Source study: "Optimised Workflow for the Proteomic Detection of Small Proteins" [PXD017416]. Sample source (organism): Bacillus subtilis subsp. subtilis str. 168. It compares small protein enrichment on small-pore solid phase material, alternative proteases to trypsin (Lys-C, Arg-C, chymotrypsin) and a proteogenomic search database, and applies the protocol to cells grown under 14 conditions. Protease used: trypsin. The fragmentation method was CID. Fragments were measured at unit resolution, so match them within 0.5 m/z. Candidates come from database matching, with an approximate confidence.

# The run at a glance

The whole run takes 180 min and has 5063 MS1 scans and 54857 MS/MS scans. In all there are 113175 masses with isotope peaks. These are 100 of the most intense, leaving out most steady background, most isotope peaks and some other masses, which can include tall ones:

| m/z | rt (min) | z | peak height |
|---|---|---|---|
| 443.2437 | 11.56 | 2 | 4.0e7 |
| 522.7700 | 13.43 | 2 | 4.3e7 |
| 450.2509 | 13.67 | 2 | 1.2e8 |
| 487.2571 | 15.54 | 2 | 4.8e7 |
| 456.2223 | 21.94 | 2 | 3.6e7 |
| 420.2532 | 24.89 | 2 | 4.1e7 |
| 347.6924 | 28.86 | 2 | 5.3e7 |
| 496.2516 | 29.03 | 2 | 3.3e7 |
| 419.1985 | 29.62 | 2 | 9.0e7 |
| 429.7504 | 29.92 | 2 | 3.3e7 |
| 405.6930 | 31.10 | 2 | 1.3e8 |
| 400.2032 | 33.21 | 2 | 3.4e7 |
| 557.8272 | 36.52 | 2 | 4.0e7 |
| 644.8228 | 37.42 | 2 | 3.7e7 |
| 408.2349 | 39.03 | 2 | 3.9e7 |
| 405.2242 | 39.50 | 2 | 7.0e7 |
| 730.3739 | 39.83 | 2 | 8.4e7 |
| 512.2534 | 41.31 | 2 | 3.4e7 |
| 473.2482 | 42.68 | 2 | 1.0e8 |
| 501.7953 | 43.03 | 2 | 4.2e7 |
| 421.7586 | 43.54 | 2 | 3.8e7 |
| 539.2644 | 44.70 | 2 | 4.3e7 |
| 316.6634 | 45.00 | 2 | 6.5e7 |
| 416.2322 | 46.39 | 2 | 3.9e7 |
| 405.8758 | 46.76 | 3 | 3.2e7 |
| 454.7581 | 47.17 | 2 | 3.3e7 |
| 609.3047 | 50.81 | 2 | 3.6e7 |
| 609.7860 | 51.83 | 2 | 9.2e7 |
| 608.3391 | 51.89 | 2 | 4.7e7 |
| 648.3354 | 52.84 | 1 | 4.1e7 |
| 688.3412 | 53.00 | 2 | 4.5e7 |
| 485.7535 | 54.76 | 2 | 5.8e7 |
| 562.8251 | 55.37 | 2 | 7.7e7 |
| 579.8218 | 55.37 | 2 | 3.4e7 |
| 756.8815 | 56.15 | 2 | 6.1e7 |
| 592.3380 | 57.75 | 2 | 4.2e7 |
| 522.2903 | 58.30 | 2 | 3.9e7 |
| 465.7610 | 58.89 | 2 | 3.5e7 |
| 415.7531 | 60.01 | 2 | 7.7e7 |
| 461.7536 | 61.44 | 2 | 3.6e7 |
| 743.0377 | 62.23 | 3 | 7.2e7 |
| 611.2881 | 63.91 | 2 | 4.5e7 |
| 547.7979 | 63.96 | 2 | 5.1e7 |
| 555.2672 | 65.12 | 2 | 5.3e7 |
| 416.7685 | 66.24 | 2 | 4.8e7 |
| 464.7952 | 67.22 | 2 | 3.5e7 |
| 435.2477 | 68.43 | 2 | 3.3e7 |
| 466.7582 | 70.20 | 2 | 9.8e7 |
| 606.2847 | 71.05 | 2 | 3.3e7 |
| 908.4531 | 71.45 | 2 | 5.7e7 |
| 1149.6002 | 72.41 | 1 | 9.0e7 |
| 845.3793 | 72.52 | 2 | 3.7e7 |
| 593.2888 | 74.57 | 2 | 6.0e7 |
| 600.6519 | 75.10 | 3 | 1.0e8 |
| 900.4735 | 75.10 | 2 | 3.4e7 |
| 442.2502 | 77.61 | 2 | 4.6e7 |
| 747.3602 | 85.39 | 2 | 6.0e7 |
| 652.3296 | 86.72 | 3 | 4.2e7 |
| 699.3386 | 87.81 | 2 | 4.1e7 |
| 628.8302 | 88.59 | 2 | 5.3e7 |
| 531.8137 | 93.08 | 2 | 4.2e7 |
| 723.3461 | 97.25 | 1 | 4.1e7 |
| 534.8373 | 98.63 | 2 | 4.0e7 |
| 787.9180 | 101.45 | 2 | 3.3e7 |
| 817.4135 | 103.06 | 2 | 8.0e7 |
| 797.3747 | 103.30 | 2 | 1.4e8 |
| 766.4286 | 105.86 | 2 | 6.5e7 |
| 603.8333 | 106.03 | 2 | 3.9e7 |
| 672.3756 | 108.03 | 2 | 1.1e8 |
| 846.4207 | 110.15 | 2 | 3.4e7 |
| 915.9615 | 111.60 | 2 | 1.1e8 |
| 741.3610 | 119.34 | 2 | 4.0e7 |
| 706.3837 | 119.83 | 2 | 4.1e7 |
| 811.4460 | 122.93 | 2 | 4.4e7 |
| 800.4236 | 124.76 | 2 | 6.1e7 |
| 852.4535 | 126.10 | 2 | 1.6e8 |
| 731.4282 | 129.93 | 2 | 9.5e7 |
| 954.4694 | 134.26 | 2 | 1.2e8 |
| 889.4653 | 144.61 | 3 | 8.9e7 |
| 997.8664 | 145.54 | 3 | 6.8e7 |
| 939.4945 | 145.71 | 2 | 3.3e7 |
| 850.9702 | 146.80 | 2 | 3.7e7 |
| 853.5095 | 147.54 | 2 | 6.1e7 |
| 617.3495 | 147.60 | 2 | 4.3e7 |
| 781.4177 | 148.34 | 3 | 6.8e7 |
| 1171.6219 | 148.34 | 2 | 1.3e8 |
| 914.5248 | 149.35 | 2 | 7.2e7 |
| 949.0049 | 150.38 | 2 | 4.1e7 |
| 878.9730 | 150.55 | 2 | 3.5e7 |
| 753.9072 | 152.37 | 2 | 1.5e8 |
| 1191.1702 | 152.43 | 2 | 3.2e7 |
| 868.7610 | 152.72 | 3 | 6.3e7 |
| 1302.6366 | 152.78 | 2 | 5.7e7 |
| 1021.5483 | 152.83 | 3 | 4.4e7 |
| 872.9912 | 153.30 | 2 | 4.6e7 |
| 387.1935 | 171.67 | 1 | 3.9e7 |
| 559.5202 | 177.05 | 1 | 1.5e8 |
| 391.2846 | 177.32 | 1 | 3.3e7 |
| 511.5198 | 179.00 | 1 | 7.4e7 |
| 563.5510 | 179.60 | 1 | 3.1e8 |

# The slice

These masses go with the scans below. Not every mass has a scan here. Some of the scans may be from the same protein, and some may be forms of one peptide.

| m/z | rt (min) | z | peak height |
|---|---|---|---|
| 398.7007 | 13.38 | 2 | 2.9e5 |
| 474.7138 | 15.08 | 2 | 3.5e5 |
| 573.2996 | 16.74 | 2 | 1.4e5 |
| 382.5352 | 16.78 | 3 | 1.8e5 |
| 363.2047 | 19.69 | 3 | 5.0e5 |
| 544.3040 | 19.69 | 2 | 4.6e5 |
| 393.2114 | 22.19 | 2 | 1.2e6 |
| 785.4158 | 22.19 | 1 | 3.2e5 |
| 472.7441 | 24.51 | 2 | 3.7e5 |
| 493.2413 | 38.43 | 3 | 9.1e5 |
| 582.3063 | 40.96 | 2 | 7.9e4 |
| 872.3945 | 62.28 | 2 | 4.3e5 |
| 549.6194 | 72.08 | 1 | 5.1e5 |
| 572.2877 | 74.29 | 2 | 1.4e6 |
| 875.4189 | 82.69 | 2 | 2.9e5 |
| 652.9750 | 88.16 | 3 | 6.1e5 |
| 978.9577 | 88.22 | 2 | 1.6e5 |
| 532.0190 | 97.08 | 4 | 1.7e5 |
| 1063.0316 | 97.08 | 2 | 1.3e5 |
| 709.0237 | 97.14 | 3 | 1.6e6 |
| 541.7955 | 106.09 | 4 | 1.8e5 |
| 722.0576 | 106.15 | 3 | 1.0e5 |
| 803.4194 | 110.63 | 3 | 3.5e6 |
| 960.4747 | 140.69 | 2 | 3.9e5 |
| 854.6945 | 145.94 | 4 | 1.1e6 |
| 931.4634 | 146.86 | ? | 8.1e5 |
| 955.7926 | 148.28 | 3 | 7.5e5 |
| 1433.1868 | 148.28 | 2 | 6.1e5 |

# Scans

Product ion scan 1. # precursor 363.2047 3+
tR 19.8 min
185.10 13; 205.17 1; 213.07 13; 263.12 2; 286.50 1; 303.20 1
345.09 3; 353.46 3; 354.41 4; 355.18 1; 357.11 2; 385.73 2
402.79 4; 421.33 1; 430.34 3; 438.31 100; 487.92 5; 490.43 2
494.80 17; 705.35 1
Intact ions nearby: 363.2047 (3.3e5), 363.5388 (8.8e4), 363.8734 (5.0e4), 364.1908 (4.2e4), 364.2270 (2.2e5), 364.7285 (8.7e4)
Ions assigned: 438.31 is y8 2+ | 494.80 is y9 2+ | 185.10 is a2 | 213.07 is b2 | 402.79 is y7 2+ | 353.46 is y6 2+ | 705.35 is y6
Top candidate: VLAVDEEKGK
Conf.: strong, 90%
Protein: General stress protein 13 (yugI, P80870)

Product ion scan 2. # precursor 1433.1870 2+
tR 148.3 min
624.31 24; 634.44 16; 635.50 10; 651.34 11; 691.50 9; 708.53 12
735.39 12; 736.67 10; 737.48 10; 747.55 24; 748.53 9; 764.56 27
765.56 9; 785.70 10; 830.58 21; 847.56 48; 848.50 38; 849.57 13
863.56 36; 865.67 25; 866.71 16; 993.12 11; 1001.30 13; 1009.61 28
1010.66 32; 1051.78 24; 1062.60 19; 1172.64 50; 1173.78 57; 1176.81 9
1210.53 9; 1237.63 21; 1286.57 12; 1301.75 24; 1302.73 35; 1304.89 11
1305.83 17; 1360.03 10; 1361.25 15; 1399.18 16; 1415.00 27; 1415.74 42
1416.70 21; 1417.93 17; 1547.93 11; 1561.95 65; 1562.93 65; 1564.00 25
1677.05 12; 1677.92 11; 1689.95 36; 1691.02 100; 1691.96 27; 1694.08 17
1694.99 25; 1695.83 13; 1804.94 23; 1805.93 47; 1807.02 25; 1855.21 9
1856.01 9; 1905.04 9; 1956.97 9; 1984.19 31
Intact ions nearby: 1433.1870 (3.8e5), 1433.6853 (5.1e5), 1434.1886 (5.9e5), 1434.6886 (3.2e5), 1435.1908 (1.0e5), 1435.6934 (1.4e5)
Ions assigned: 1562.93 is y12 M+1 | 1561.95 is y12 | 1172.64 is y9 | 847.56 is b7-H2O | 863.56 is y7-NH3 | 1689.95 is y14 | 1302.73 is y22 2+ | 1009.61 is y8 | 764.56 is b6 | 1415.00 is y11 | 865.67 is b7 | 1051.78 is y18 2+ | 747.55 is b6-NH3 | 624.31 is y5 | 1301.75 is y10 | 1804.94 is y15 | 1694.08 is b15 | 634.44 is b5-NH3 | 866.71 is b7 M+1 | 1001.30 is y17 2+ | 1677.05 is b15-NH3 | 735.39 is y6-NH3 | 1304.89 is b12 | 1677.92 is b15-NH3 M+1 | 1547.93 is b14-NH3 | 651.34 is b5 | 736.67 is a6 | 1360.03 is y23 2+ | 748.53 is b6-NH3 M+1 | 1176.81 is b10 | 765.56 is b6 M+1
Top candidate: FNIEFITPVDGAFLEYEQQSENFK
Conf.: very strong, 98%
Protein: DNA-directed RNA polymerase subunit epsilon (rpoY, O31718)

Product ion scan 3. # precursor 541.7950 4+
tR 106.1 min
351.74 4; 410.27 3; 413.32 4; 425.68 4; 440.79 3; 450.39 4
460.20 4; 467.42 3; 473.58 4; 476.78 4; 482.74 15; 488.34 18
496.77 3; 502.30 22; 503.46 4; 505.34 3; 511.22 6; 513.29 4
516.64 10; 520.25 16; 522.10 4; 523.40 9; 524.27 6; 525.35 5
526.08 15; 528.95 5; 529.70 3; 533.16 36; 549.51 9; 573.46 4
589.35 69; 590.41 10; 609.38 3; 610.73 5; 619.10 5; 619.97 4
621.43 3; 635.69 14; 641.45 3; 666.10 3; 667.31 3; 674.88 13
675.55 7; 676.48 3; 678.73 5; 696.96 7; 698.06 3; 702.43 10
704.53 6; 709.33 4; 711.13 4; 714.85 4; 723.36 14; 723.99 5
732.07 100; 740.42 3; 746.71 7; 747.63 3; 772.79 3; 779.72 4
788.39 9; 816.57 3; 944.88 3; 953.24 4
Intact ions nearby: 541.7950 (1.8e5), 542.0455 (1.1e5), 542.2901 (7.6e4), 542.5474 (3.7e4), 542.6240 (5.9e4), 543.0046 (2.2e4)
Ions assigned: 732.07 is b12 2+ | 589.35 is y5 | 502.30 is y4 | 488.34 is b12 3+ | 526.08 is b13 3+ | 723.36 is b12-NH3 2+ or b12-H2O 2+ | 674.88 is b11 2+ | 590.41 is y5 M+1 | 702.43 is y6 | 788.39 is b13 2+ | 503.46 is y4 M+1 | 816.57 is y7 | 621.43 is b5
Top candidate: LEHIQLDKELENLSNQLK
Conf.: very strong, 99%
Protein: Septation ring formation regulator EzrA (ezrA, O34894)

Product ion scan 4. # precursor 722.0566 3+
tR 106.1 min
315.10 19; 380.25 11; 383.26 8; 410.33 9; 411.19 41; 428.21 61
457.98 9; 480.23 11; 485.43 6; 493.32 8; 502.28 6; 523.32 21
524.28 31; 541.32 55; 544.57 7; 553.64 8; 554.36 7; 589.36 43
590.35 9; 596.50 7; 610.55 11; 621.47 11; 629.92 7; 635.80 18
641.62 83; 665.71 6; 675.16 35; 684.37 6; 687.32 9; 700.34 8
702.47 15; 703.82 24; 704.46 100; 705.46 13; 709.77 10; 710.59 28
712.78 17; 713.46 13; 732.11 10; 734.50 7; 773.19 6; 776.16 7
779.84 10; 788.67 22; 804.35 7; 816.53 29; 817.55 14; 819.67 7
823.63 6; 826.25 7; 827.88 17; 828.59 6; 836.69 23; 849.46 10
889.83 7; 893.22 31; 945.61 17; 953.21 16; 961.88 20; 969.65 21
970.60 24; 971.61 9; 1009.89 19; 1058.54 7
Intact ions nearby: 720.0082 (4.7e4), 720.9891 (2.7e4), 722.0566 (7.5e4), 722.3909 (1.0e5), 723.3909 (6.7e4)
Same neutral mass as scan 3, at another charge and at about the same time. The peaks in common include that scan's b5, b11 2+, b12 2+, b13 2+, y4, y5, y6 and y7.
Ions assigned: 641.62 is y16 3+ | 589.36 is y5 | 675.16 is b11 2+ | 893.22 is y15 2+ | 816.53 is y7 | 836.69 is y14 2+ | 788.67 is b13 2+ | 961.88 is y16 2+ | 1009.89 is b17 2+ | 945.61 is y8 | 953.21 is b16 2+ | 702.47 is y6 | 817.55 is y7 M+1 | 610.55 is b10 2+ | 380.25 is b3 | 621.47 is b5 | 732.11 is b12 2+ | 849.46 is b7 | 590.35 is y5 M+1 | 493.32 is b4 | 734.50 is b6 | 1058.54 is y9 | 485.43 is y4-NH3 | 502.28 is y4
Top candidate: LEHIQLDKELENLSNQLK
Conf.: very strong, 99%
Protein: Septation ring formation regulator EzrA (ezrA, O34894)

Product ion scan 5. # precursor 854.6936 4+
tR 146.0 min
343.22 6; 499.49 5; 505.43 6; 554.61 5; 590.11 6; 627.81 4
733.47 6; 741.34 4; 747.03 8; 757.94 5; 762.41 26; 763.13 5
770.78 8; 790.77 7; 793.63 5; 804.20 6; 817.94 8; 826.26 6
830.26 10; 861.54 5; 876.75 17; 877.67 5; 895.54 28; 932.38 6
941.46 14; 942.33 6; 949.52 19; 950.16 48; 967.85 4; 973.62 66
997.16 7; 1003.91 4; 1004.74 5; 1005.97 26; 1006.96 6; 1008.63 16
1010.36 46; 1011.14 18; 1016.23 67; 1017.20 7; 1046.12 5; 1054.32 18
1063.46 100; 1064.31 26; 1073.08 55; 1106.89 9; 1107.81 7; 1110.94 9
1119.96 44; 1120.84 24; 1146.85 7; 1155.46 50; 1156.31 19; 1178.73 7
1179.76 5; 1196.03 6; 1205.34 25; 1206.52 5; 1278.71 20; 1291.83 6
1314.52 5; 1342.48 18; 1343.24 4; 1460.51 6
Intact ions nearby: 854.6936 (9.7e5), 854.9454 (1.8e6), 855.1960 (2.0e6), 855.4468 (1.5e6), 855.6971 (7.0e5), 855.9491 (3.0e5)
Ions assigned: 1063.46 is y19 2+ | 1016.23 is y28 3+ | 973.62 is y27 3+ | 1155.46 is y21 2+ | 1119.96 is y20 2+ | 895.54 is y25 3+ | 762.41 is a8 or y14 2+ | 1005.97 is y18 2+ | 949.52 is y26 3+ | 1342.48 is y25 2+ | 876.75 is y16 2+ | 1008.63 is b10 or b29 3+ | 941.46 is y17 2+ | 1110.94 is y20-H2O 2+ or y20-NH3 2+ | 770.78 is y21 3+ | 1178.73 is b12 | 343.22 is a4 | 1291.83 is b13 | 1179.76 is b12 M+1 | 861.54 is b9
Top candidate: VTGLQAYGAFVALDEETQGLVHISEVTHGFVK
Conf.: very strong, 99%
Protein: General stress protein 13 (yugI, P80870)

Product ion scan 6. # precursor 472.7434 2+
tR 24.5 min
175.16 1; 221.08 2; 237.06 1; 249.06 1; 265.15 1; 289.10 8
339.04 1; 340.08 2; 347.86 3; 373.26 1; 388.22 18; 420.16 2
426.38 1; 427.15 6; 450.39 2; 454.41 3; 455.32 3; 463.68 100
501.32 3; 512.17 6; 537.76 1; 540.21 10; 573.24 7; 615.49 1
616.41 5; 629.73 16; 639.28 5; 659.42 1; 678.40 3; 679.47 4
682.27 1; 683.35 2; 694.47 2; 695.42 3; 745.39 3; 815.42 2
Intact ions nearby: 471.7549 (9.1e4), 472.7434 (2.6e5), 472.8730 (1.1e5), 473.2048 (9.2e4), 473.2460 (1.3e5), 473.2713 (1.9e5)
Ions assigned: 463.68 is parent-H2O 2+ | 388.22 is y3 | 540.21 is b5-NH3 | 289.10 is y2 | 427.15 is b4-NH3 | 639.28 is b6-NH3 | 616.41 is y5 | 745.39 is y6 | 501.32 is y4 | 175.16 is y1
Top candidate: QAEDIVNR
Conf.: very strong, 99%
Protein: Septation ring formation regulator EzrA (ezrA, O34894)

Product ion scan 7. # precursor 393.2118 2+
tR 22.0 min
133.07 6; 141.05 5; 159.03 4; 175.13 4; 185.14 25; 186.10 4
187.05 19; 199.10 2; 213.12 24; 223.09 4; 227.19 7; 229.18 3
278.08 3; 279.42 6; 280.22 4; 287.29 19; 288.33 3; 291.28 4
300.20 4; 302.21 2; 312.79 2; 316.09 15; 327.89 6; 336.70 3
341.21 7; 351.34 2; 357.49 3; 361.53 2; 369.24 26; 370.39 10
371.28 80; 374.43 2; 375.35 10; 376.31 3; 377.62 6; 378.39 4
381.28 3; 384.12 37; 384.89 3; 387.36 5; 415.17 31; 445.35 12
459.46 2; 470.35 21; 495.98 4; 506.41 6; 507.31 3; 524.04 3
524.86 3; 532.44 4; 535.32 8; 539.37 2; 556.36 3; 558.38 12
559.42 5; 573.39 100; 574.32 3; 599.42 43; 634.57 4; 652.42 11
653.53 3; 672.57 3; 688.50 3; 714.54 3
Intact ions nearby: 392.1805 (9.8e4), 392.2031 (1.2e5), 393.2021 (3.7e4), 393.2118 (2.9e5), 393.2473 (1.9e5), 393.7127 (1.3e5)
Ions assigned: 371.28 is y3 | 599.42 is y5 | 384.12 is parent-H2O 2+ | 415.17 is b4 | 470.35 is y4 | 187.05 is b2 | 316.09 is b3 | 159.03 is a2 | 175.13 is y1
Top candidate: ADEVPVR
Conf.: very strong, 98%
Protein: DNA-directed RNA polymerase subunit epsilon (rpoY, O31718)

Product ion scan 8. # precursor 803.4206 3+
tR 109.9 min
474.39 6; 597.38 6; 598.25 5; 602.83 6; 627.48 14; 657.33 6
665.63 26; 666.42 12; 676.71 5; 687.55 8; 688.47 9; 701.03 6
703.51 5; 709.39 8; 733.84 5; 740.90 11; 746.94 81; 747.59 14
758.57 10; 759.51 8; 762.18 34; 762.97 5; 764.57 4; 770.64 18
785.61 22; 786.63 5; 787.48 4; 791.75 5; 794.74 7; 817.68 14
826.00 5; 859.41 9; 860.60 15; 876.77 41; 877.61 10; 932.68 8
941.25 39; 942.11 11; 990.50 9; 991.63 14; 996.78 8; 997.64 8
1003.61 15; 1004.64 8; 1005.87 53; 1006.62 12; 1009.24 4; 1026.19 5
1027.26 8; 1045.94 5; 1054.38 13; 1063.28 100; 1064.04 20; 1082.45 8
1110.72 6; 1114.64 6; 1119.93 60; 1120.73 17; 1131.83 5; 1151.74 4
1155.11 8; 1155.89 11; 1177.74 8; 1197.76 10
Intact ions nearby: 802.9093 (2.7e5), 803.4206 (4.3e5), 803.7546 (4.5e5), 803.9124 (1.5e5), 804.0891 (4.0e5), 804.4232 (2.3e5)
Relative to scan 5, this peptide measures about 1007.51 Da lighter. Shared peaks include that scan's y16 2+, y17 2+, y18 2+, y19 2+, y20 2+, y21 2+ and y21 3+.
Ions assigned: 1063.28 is y19 2+ | 746.94 is b14 2+ or y20 3+ | 1119.93 is y20 2+ | 1005.87 is y18 2+ | 876.77 is y16 2+ | 941.25 is y17 2+ | 762.18 is y14 2+ | 770.64 is y21 3+ | 1003.61 is y9 | 627.48 is y11 2+ | 688.47 is y6 | 1155.11 is y21 2+ | 1004.64 is y9 M+1 | 657.33 is b6 | 1131.83 is b21 2+ | 826.00 is y15 2+
Top candidate: VALDEETQGLVHISEVTHGFVK
Conf.: very strong, 99%
Protein: General stress protein 13 (yugI, P80870)

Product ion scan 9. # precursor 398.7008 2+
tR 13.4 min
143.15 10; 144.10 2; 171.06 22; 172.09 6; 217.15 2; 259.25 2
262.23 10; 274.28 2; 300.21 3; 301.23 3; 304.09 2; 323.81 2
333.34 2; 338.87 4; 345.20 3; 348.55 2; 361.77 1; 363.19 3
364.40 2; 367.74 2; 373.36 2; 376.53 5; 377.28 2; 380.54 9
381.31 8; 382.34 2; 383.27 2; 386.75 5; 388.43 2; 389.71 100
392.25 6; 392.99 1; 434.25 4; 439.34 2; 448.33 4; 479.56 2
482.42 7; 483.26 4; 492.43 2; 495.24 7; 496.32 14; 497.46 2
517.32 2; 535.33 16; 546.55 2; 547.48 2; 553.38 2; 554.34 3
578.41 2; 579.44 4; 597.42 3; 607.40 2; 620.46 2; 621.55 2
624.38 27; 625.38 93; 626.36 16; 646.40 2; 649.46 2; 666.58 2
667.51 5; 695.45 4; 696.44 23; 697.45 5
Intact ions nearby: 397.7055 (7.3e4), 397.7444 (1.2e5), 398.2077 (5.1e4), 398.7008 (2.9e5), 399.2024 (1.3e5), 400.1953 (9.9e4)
Ions assigned: 389.71 is parent-H2O 2+ | 535.33 is y5 or b5 | 262.23 is y2 or b2 | 434.25 is y4 | 363.19 is b3 | 345.20 is b3-H2O | 333.34 is y3 | 649.46 is y6
Top candidate: FNTTASR
Conf.: strong, 95%
Protein: Stage 0 sporulation protein A (spo0A, P06534)

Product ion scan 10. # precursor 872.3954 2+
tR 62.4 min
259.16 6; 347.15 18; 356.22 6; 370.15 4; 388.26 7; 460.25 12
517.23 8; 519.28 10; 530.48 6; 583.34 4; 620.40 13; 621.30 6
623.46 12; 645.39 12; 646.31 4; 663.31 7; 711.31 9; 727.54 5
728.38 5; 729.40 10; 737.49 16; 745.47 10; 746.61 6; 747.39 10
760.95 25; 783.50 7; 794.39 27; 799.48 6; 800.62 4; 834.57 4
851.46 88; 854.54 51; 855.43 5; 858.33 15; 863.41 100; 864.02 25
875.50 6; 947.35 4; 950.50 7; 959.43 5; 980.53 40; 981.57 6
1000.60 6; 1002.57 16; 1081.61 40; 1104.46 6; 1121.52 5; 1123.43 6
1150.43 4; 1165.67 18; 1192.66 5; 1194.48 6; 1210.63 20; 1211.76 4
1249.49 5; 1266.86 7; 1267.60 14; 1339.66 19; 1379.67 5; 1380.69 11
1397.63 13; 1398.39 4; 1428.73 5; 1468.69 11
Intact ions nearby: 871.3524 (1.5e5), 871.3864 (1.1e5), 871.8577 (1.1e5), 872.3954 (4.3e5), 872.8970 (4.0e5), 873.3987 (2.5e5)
Ions assigned: 863.41 is parent-H2O 2+ | 851.46 is y8 | 980.53 is y9 | 1081.61 is y10 | 794.39 is y7 | 1210.63 is y11 | 1339.66 is y12 | 347.15 is y3 | 737.49 is y6 | 1267.60 is b11-NH3 | 1397.63 is b12 | 460.25 is y4 | 623.46 is y5 | 645.39 is b5-H2O | 1468.69 is y13 | 1380.69 is b12-NH3 | 747.39 is b6-NH3 | 517.23 is b4-NH3 | 950.50 is b8 | 388.26 is b3-NH3 | 663.31 is b5 | 875.50 is b7-H2O | 981.57 is y9 M+1 | 1104.46 is b10-NH3 | 259.16 is b2-NH3 | 1379.67 is b12-H2O | 1121.52 is b10 | 1192.66 is y11-H2O | 1211.76 is y11 M+1
Top candidate: QFEEETEGGNYITAR
Conf.: very strong, 99%
Protein: Septation ring formation regulator EzrA (ezrA, O34894)

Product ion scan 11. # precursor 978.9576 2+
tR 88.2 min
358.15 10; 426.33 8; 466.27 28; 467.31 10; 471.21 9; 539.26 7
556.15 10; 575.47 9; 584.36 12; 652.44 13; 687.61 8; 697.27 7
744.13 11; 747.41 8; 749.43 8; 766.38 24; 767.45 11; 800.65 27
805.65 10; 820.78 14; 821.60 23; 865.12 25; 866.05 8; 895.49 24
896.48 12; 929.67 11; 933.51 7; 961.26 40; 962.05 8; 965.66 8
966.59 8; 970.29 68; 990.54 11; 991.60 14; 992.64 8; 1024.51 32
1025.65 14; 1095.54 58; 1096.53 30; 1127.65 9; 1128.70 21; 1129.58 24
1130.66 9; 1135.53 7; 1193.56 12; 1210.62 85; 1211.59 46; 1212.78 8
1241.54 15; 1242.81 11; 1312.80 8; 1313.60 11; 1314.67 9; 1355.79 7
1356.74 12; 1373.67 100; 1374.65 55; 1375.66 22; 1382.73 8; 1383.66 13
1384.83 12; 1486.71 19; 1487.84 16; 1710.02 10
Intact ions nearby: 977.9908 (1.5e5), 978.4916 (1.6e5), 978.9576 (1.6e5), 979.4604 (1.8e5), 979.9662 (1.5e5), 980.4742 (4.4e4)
Ions assigned: 1373.67 is y11 | 1210.62 is y10 | 970.29 is parent-H2O 2+ | 1095.54 is y9 | 1374.65 is y11 M+1 | 1211.59 is y10 M+1 | 1024.51 is y8 | 1096.53 is y9 M+1 | 466.27 is y3 | 800.65 is y13 2+ | 865.12 is y14 2+ | 766.38 is y6 | 895.49 is y7 | 1486.71 is y12 | 1487.84 is y12 M+1 | 1025.65 is y8 M+1 | 652.44 is y5 | 896.48 is y7 M+1 | 584.36 is b5 | 1193.56 is y10-NH3 | 744.13 is y12 2+ | 929.67 is y15 2+ | 767.45 is y6 M+1 | 358.15 is b3 | 467.31 is y3 M+1 | 471.21 is b4 | 687.61 is y11 2+ | 747.41 is b6 | 749.43 is y6-NH3 | 539.26 is y9-H2O 2+ | 1355.79 is y11-H2O | 933.51 is b8
Top candidate: VEELLYDAEENADKYR
Conf.: strong, 90%
Protein: Septation ring formation regulator EzrA (ezrA, O34894)

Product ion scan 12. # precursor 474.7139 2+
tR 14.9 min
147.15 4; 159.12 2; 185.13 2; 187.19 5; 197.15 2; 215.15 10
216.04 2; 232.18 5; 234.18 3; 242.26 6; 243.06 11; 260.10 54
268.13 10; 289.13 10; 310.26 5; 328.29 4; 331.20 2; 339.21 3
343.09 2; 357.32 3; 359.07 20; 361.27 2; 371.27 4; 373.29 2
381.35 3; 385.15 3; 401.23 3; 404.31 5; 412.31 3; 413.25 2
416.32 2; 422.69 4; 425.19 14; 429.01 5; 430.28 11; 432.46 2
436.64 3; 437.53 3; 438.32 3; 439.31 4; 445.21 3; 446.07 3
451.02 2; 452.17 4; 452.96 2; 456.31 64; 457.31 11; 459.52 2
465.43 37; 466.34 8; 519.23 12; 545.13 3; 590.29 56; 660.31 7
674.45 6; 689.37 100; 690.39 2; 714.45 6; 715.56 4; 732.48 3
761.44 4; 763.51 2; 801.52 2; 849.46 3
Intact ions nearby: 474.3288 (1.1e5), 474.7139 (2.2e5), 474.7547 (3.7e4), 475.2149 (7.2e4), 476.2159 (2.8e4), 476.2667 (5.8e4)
Ions assigned: 689.37 is y6 | 590.29 is y5 | 260.10 is b2 | 465.43 is parent-H2O 2+ | 359.07 is b3 | 425.19 is y7 2+ | 519.23 is y4 | 430.28 is b4 | 289.13 is y2 | 660.31 is b6 | 242.26 is b2-H2O | 232.18 is a2 | 404.31 is y3 | 849.46 is y7 | 412.31 is b4-H2O | 331.20 is a3 | 690.39 is y6 M+1
Top candidate: VC[Carbamidomethyl]VADDNR
Conf.: very strong, 99%
Protein: Stage 0 sporulation protein A (spo0A, P06534)

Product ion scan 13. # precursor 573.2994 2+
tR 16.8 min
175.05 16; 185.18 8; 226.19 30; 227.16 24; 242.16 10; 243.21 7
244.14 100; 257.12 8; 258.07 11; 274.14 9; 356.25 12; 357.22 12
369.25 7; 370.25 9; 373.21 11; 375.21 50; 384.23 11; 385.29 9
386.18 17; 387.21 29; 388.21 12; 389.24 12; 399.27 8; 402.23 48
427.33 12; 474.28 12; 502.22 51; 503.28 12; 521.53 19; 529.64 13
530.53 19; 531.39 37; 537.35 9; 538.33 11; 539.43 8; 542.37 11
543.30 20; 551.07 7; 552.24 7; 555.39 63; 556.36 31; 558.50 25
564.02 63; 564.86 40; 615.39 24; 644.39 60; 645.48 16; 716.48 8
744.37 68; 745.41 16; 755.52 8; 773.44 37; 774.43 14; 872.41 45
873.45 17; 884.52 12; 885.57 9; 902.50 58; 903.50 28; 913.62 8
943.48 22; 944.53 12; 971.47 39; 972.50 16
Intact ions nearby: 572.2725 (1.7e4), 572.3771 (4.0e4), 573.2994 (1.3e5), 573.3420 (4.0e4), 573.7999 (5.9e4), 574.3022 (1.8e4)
Ions assigned: 244.14 is b2 | 744.37 is b6 | 564.02 is parent-H2O 2+ | 644.39 is y5 | 902.50 is y7 | 502.22 is b4 | 402.23 is y3 | 872.41 is b7 | 971.47 is b8 | 531.39 is y4 | 773.44 is y6 | 226.19 is b2-H2O | 387.21 is y6 2+ | 903.50 is y7 M+1 | 615.39 is b5 | 943.48 is a8 | 873.45 is b7 M+1 | 175.05 is y1 | 972.50 is b8 M+1 | 745.41 is b6 M+1 | 645.48 is y5 M+1 | 774.43 is y6 M+1 | 503.28 is b4 M+1 | 356.25 is b3-NH3 | 884.52 is y7-H2O | 474.28 is a4 | 384.23 is y3-H2O | 373.21 is b3 | 274.14 is y2 | 716.48 is a6 | 755.52 is y6-H2O
Top candidate: SREEIEQVR
Conf.: very strong, 99%
Protein: Septation ring formation regulator EzrA (ezrA, O34894)

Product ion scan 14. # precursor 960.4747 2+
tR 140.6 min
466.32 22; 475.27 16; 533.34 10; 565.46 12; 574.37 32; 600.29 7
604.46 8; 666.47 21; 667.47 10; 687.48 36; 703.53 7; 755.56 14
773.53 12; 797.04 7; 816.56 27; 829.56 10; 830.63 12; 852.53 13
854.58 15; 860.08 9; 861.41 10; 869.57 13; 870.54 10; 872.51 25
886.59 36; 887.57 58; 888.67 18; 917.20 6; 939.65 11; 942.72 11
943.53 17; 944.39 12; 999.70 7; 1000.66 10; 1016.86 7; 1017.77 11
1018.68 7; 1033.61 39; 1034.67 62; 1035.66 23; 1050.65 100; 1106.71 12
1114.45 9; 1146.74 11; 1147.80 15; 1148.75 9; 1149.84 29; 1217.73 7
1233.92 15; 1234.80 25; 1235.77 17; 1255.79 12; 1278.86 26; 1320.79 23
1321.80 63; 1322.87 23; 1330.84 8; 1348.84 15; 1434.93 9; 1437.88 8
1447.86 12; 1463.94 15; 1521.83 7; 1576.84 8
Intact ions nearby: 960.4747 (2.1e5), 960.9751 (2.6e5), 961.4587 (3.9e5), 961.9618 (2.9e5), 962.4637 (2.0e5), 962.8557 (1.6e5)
Ions assigned: 1034.67 is b10 | 887.57 is b9 | 1033.61 is y9 | 687.48 is b7 | 886.59 is y8 | 1035.66 is b10 M+1 | 1320.79 is y12 | 466.32 is y4 | 666.47 is y6 | 888.67 is b9 M+1 | 869.57 is b9-H2O or y8-NH3 | 565.46 is y5 | 1146.74 is y10 | 667.47 is y6 M+1 | 829.56 is y7 | 1437.88 is b14-NH3 | 600.29 is b6
Top candidate: GNIDSISSLFGYTVSMTK
Conf.: very strong, 99%
Protein: Stage 0 sporulation protein A (spo0A, P06534)

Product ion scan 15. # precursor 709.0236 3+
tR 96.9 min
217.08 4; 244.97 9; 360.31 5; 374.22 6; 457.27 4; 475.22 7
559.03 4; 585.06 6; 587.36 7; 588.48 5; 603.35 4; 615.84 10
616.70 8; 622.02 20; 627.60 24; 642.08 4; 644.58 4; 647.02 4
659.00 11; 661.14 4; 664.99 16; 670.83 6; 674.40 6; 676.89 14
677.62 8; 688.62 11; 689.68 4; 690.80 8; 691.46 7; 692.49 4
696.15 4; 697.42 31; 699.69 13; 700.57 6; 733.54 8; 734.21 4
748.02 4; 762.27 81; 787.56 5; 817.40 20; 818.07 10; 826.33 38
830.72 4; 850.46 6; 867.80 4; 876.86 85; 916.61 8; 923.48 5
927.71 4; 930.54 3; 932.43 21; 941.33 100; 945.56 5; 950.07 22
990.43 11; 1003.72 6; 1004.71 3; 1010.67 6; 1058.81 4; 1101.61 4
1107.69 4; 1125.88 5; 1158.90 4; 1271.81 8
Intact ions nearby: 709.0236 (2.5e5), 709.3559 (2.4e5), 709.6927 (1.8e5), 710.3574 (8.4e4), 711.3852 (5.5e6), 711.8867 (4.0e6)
Relative to scan 8, this peptide measures about 283.19 Da lighter. Recurring here: that scan's y6, y9, y14 2+, y15 2+, y16 2+ and y17 2+. Shifted by that mass, divided by the ion's charge: that scan's b6 to 374.22 (b3 here), b21 2+ to 990.43 (b18 2+ here).
Ions assigned: 941.33 is y17 2+ | 876.86 is y16 2+ | 762.27 is y14 2+ | 826.33 is y15 2+ | 627.60 is y11 2+ or b17 3+ | 817.40 is y15-H2O 2+ or y15-NH3 2+ | 664.99 is y18-H2O 3+ | 676.89 is y12 2+ | 990.43 is b18 2+ | 688.62 is y6 | 244.97 is b2 | 916.61 is y8 | 733.54 is y13 2+ | 587.36 is y5 | 475.22 is b4 | 1003.72 is y9 | 374.22 is b3 | 787.56 is y7 | 217.08 is a2 | 689.68 is y6 M+1 | 559.03 is y10 2+ | 603.35 is b5 | 457.27 is b4-H2O | 1004.71 is y9 M+1
Top candidate: DEETQGLVHISEVTHGFVK
Conf.: very strong, 99%
Protein: General stress protein 13 (yugI, P80870)

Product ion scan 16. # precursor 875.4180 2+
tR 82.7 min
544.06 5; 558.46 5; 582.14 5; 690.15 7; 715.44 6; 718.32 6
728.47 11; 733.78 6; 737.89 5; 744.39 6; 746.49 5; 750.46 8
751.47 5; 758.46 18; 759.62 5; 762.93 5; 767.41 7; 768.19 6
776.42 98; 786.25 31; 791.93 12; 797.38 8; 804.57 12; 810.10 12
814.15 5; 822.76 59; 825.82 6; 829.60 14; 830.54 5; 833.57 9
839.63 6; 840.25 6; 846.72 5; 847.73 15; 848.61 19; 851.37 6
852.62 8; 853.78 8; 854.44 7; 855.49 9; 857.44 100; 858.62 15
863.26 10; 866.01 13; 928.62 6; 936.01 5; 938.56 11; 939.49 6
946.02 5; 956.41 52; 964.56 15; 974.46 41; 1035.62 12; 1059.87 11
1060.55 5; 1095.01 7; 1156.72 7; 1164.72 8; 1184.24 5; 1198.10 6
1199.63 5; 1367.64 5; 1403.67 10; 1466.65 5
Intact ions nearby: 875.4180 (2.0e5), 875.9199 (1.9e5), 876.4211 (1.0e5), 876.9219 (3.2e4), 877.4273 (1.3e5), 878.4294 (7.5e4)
Ions assigned: 776.42 is y7 | 956.41 is b10-H2O | 974.46 is b10 | 786.25 is b8 | 758.46 is y7-H2O | 964.56 is y9 | 1035.62 is y10 | 1403.67 is b14 | 855.49 is b9-H2O | 1164.72 is y11 | 715.44 is b7 | 759.62 is y7-H2O M+1 | 558.46 is a6 | 1199.63 is b12
Top candidate: AAQVSEEASTPQGFNTL
Conf.: strong, 90%
Protein: General stress protein 13 (yugI, P80870)

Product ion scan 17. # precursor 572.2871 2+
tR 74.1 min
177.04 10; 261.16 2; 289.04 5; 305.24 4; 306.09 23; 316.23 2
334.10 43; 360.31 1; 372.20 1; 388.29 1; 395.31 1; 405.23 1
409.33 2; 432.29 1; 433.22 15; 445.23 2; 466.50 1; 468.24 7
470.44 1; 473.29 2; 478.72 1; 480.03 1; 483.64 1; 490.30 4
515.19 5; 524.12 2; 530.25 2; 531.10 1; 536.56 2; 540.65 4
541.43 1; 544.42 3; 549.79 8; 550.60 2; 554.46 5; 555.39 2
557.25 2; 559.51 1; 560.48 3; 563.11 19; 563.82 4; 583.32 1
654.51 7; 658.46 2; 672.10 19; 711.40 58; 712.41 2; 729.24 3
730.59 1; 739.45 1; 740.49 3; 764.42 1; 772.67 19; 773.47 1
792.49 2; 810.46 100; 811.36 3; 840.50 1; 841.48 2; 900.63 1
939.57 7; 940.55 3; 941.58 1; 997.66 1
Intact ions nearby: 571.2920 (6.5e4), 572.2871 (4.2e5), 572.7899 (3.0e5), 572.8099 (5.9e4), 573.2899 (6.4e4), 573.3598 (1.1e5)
Ions assigned: 810.46 is y8 | 711.40 is y7 | 334.10 is b2 | 306.09 is a2 | 563.11 is parent-H2O 2+ | 433.22 is b3 | 177.04 is a1 | 468.24 is y4 | 654.51 is y6 | 939.57 is y9 | 490.30 is b4 | 305.24 is y3 | 811.36 is y8 M+1 | 792.49 is y8-H2O | 712.41 is y7 M+1
Top candidate: [Carbamidomethyl]-FEVGSVYTGK
Conf.: moderate, 80%
Protein: General stress protein 13 (yugI, P80870), if the peptide is right

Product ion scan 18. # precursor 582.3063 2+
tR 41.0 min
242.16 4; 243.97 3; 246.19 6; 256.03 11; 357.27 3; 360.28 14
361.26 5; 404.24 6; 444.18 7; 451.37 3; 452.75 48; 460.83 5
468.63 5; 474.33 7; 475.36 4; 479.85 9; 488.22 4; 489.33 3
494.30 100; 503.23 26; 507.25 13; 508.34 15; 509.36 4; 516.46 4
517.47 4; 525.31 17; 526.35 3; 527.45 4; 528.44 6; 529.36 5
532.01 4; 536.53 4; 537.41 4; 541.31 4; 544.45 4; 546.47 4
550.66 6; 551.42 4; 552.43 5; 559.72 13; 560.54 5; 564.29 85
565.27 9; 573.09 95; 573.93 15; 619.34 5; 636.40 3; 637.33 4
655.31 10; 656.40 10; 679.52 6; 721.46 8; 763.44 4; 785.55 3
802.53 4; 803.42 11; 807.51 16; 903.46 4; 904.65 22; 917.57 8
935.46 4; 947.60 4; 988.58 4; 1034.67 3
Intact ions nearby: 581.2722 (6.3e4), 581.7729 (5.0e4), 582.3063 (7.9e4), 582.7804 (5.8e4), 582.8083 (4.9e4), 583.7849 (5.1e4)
Ions assigned: 494.30 is y9-H2O 2+ | 573.09 is parent-H2O 2+ | 452.75 is y8 2+ | 904.65 is y8 | 525.31 is b6-NH3 | 807.51 is y7 | 803.42 is b8 | 679.52 is y6 | 475.36 is y4 | 988.58 is y9-NH3 | 526.35 is b6-NH3 M+1 | 785.55 is b8-H2O | 357.27 is b4
Top candidate: ASTPQGFNTLK
Conf.: very strong, 99%
Protein: General stress protein 13 (yugI, P80870)

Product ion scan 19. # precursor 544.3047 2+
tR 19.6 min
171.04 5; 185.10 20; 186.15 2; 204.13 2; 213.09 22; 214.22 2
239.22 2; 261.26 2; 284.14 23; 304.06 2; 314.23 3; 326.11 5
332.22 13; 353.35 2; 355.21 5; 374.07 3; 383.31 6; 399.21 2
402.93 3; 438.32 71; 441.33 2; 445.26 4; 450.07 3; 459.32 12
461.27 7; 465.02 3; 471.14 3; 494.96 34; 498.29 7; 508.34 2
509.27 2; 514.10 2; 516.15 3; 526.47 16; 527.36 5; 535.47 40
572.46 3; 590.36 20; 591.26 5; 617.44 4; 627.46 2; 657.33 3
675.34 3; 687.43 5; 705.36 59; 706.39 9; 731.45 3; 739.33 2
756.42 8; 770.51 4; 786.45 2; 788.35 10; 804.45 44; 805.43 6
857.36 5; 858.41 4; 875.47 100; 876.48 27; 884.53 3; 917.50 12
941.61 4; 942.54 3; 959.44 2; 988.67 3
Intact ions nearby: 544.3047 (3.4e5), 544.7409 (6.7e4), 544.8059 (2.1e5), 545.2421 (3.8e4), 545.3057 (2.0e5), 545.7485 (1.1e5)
The same neutral mass as scan 1, at another charge and at about the same time. Recurring here: scan 1's b2, y6, y8 2+ and y9 2+.
Ions assigned: 875.47 is y8 | 438.32 is y8 2+ | 705.36 is y6 | 804.45 is y7 | 535.47 is parent-H2O 2+ | 494.96 is y9 2+ | 876.48 is y8 M+1 | 284.14 is b3 | 213.09 is b2 | 590.36 is y5 | 185.10 is a2 | 332.22 is y3 | 706.39 is y6 M+1 | 756.42 is b7 | 498.29 is b5 | 461.27 is y4 | 383.31 is b4 | 805.43 is y7 M+1 | 687.43 is y6-H2O | 355.21 is a4 | 591.26 is y5 M+1 | 857.36 is y8-H2O | 941.61 is b9 | 884.53 is b8 | 314.23 is y3-H2O | 988.67 is y9 | 942.54 is b9 M+1 | 204.13 is y2 | 786.45 is y7-H2O | 627.46 is b6
Top candidate: VLAVDEEKGK
Conf.: very strong, 99%
Protein: General stress protein 13 (yugI, P80870)

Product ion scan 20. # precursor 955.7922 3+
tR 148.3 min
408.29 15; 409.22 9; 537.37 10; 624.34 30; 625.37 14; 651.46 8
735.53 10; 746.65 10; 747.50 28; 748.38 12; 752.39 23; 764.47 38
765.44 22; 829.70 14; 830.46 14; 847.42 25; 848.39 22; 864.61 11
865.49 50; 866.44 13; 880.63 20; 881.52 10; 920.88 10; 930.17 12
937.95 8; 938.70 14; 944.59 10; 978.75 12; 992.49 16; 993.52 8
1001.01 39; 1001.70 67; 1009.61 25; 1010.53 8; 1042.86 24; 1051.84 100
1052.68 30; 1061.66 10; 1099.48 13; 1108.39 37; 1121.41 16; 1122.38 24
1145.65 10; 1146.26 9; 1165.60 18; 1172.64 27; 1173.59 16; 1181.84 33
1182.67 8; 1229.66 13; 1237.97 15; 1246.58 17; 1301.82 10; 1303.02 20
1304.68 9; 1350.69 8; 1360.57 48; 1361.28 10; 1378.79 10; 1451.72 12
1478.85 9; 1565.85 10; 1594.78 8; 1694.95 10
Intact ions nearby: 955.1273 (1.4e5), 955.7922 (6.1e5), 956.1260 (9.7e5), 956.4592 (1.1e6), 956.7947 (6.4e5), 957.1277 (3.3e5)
Same neutral mass as scan 2, in a different charge state and at about the same time. The peaks in common include that scan's b7, b12, y5, y8, y9, y17 2+, y18 2+ and y22 2+.
Ions assigned: 1051.84 is y18 2+ | 865.49 is b7 | 1360.57 is b23 2+ | 1001.01 is y17 2+ | 764.47 is b6 | 1108.39 is y19 2+ | 1181.84 is y20 2+ | 624.34 is y5 | 747.50 is b6-NH3 | 1172.64 is y9 | 1009.61 is y8 | 847.42 is b15 2+ or b7-H2O | 752.39 is y6 | 765.44 is b6 M+1 | 880.63 is y7 | 1303.02 is y22 2+ | 1246.58 is y21 2+ | 1173.59 is y9 M+1 | 408.29 is y3 | 625.37 is y5 M+1 | 866.44 is b7 M+1 | 1229.66 is b21 2+ | 1451.72 is b13 | 748.38 is b6-NH3 M+1 | 944.59 is b8-H2O | 537.37 is y4 | 881.52 is y7 M+1 | 1061.66 is b9 | 1304.68 is b12 | 1010.53 is y8 M+1
Top candidate: FNIEFITPVDGAFLEYEQQSENFK
Conf.: very strong, 99%
Protein: DNA-directed RNA polymerase subunit epsilon (rpoY, O31718)

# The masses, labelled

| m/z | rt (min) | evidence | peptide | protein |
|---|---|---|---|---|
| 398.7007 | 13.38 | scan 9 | FNTTASR | spo0A |
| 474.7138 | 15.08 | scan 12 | VC[Carbamidomethyl]VADDNR | spo0A |
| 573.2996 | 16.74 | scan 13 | SREEIEQVR | ezrA |
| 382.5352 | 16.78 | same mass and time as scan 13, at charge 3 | SREEIEQVR | ezrA |
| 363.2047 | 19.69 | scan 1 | VLAVDEEKGK | yugI |
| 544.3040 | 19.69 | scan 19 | VLAVDEEKGK | yugI |
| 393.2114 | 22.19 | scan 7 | ADEVPVR | rpoY |
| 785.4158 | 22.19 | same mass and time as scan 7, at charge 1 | ADEVPVR | rpoY |
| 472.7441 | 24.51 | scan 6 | QAEDIVNR | ezrA |
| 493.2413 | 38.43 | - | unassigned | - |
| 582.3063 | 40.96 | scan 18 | ASTPQGFNTLK | yugI |
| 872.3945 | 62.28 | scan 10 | QFEEETEGGNYITAR | ezrA |
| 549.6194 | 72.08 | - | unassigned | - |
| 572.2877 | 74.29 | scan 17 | [Carbamidomethyl]-FEVGSVYTGK (uncertain) | yugI, if the peptide is right |
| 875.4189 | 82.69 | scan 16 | AAQVSEEASTPQGFNTL | yugI |
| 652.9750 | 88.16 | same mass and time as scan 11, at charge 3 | VEELLYDAEENADKYR | ezrA |
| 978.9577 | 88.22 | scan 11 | VEELLYDAEENADKYR | ezrA |
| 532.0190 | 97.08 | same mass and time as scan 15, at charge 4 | DEETQGLVHISEVTHGFVK | yugI |
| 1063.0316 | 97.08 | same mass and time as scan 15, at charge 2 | DEETQGLVHISEVTHGFVK | yugI |
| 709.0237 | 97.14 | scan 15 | DEETQGLVHISEVTHGFVK | yugI |
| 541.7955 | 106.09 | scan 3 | LEHIQLDKELENLSNQLK | ezrA |
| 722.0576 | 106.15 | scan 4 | LEHIQLDKELENLSNQLK | ezrA |
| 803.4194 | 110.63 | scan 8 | VALDEETQGLVHISEVTHGFVK | yugI |
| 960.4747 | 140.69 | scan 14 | GNIDSISSLFGYTVSMTK | spo0A |
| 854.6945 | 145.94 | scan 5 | VTGLQAYGAFVALDEETQGLVHISEVTHGFVK | yugI |
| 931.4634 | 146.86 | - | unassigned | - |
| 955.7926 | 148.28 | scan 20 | FNIEFITPVDGAFLEYEQQSENFK | rpoY |
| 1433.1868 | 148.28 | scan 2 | FNIEFITPVDGAFLEYEQQSENFK | rpoY |

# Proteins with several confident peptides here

- Scans 1, 5, 8, 15, 16, 18 and 19: 6 peptides of General stress protein 13 (yugI, P80870). These scans cover residues 15-46, 62-71 and 95-112 of its 130 residues. Scan 17 may belong here too.
- Scans 2, 7 and 20: 2 peptides of DNA-directed RNA polymerase subunit epsilon (rpoY, O31718). These scans cover residues 11-17 and 42-65 of its 69 residues.
- Scans 3, 4, 6, 10, 11 and 13: 5 peptides of Septation ring formation regulator EzrA (ezrA, O34894). These scans cover residues 82-97, 136-144, 181-195, 247-264 and 479-486 of its 562 residues.
- Scans 9, 12 and 14: 3 peptides of Stage 0 sporulation protein A (spo0A, P06534). These scans cover residues 6-13, 205-211 and 227-244 of its 267 residues.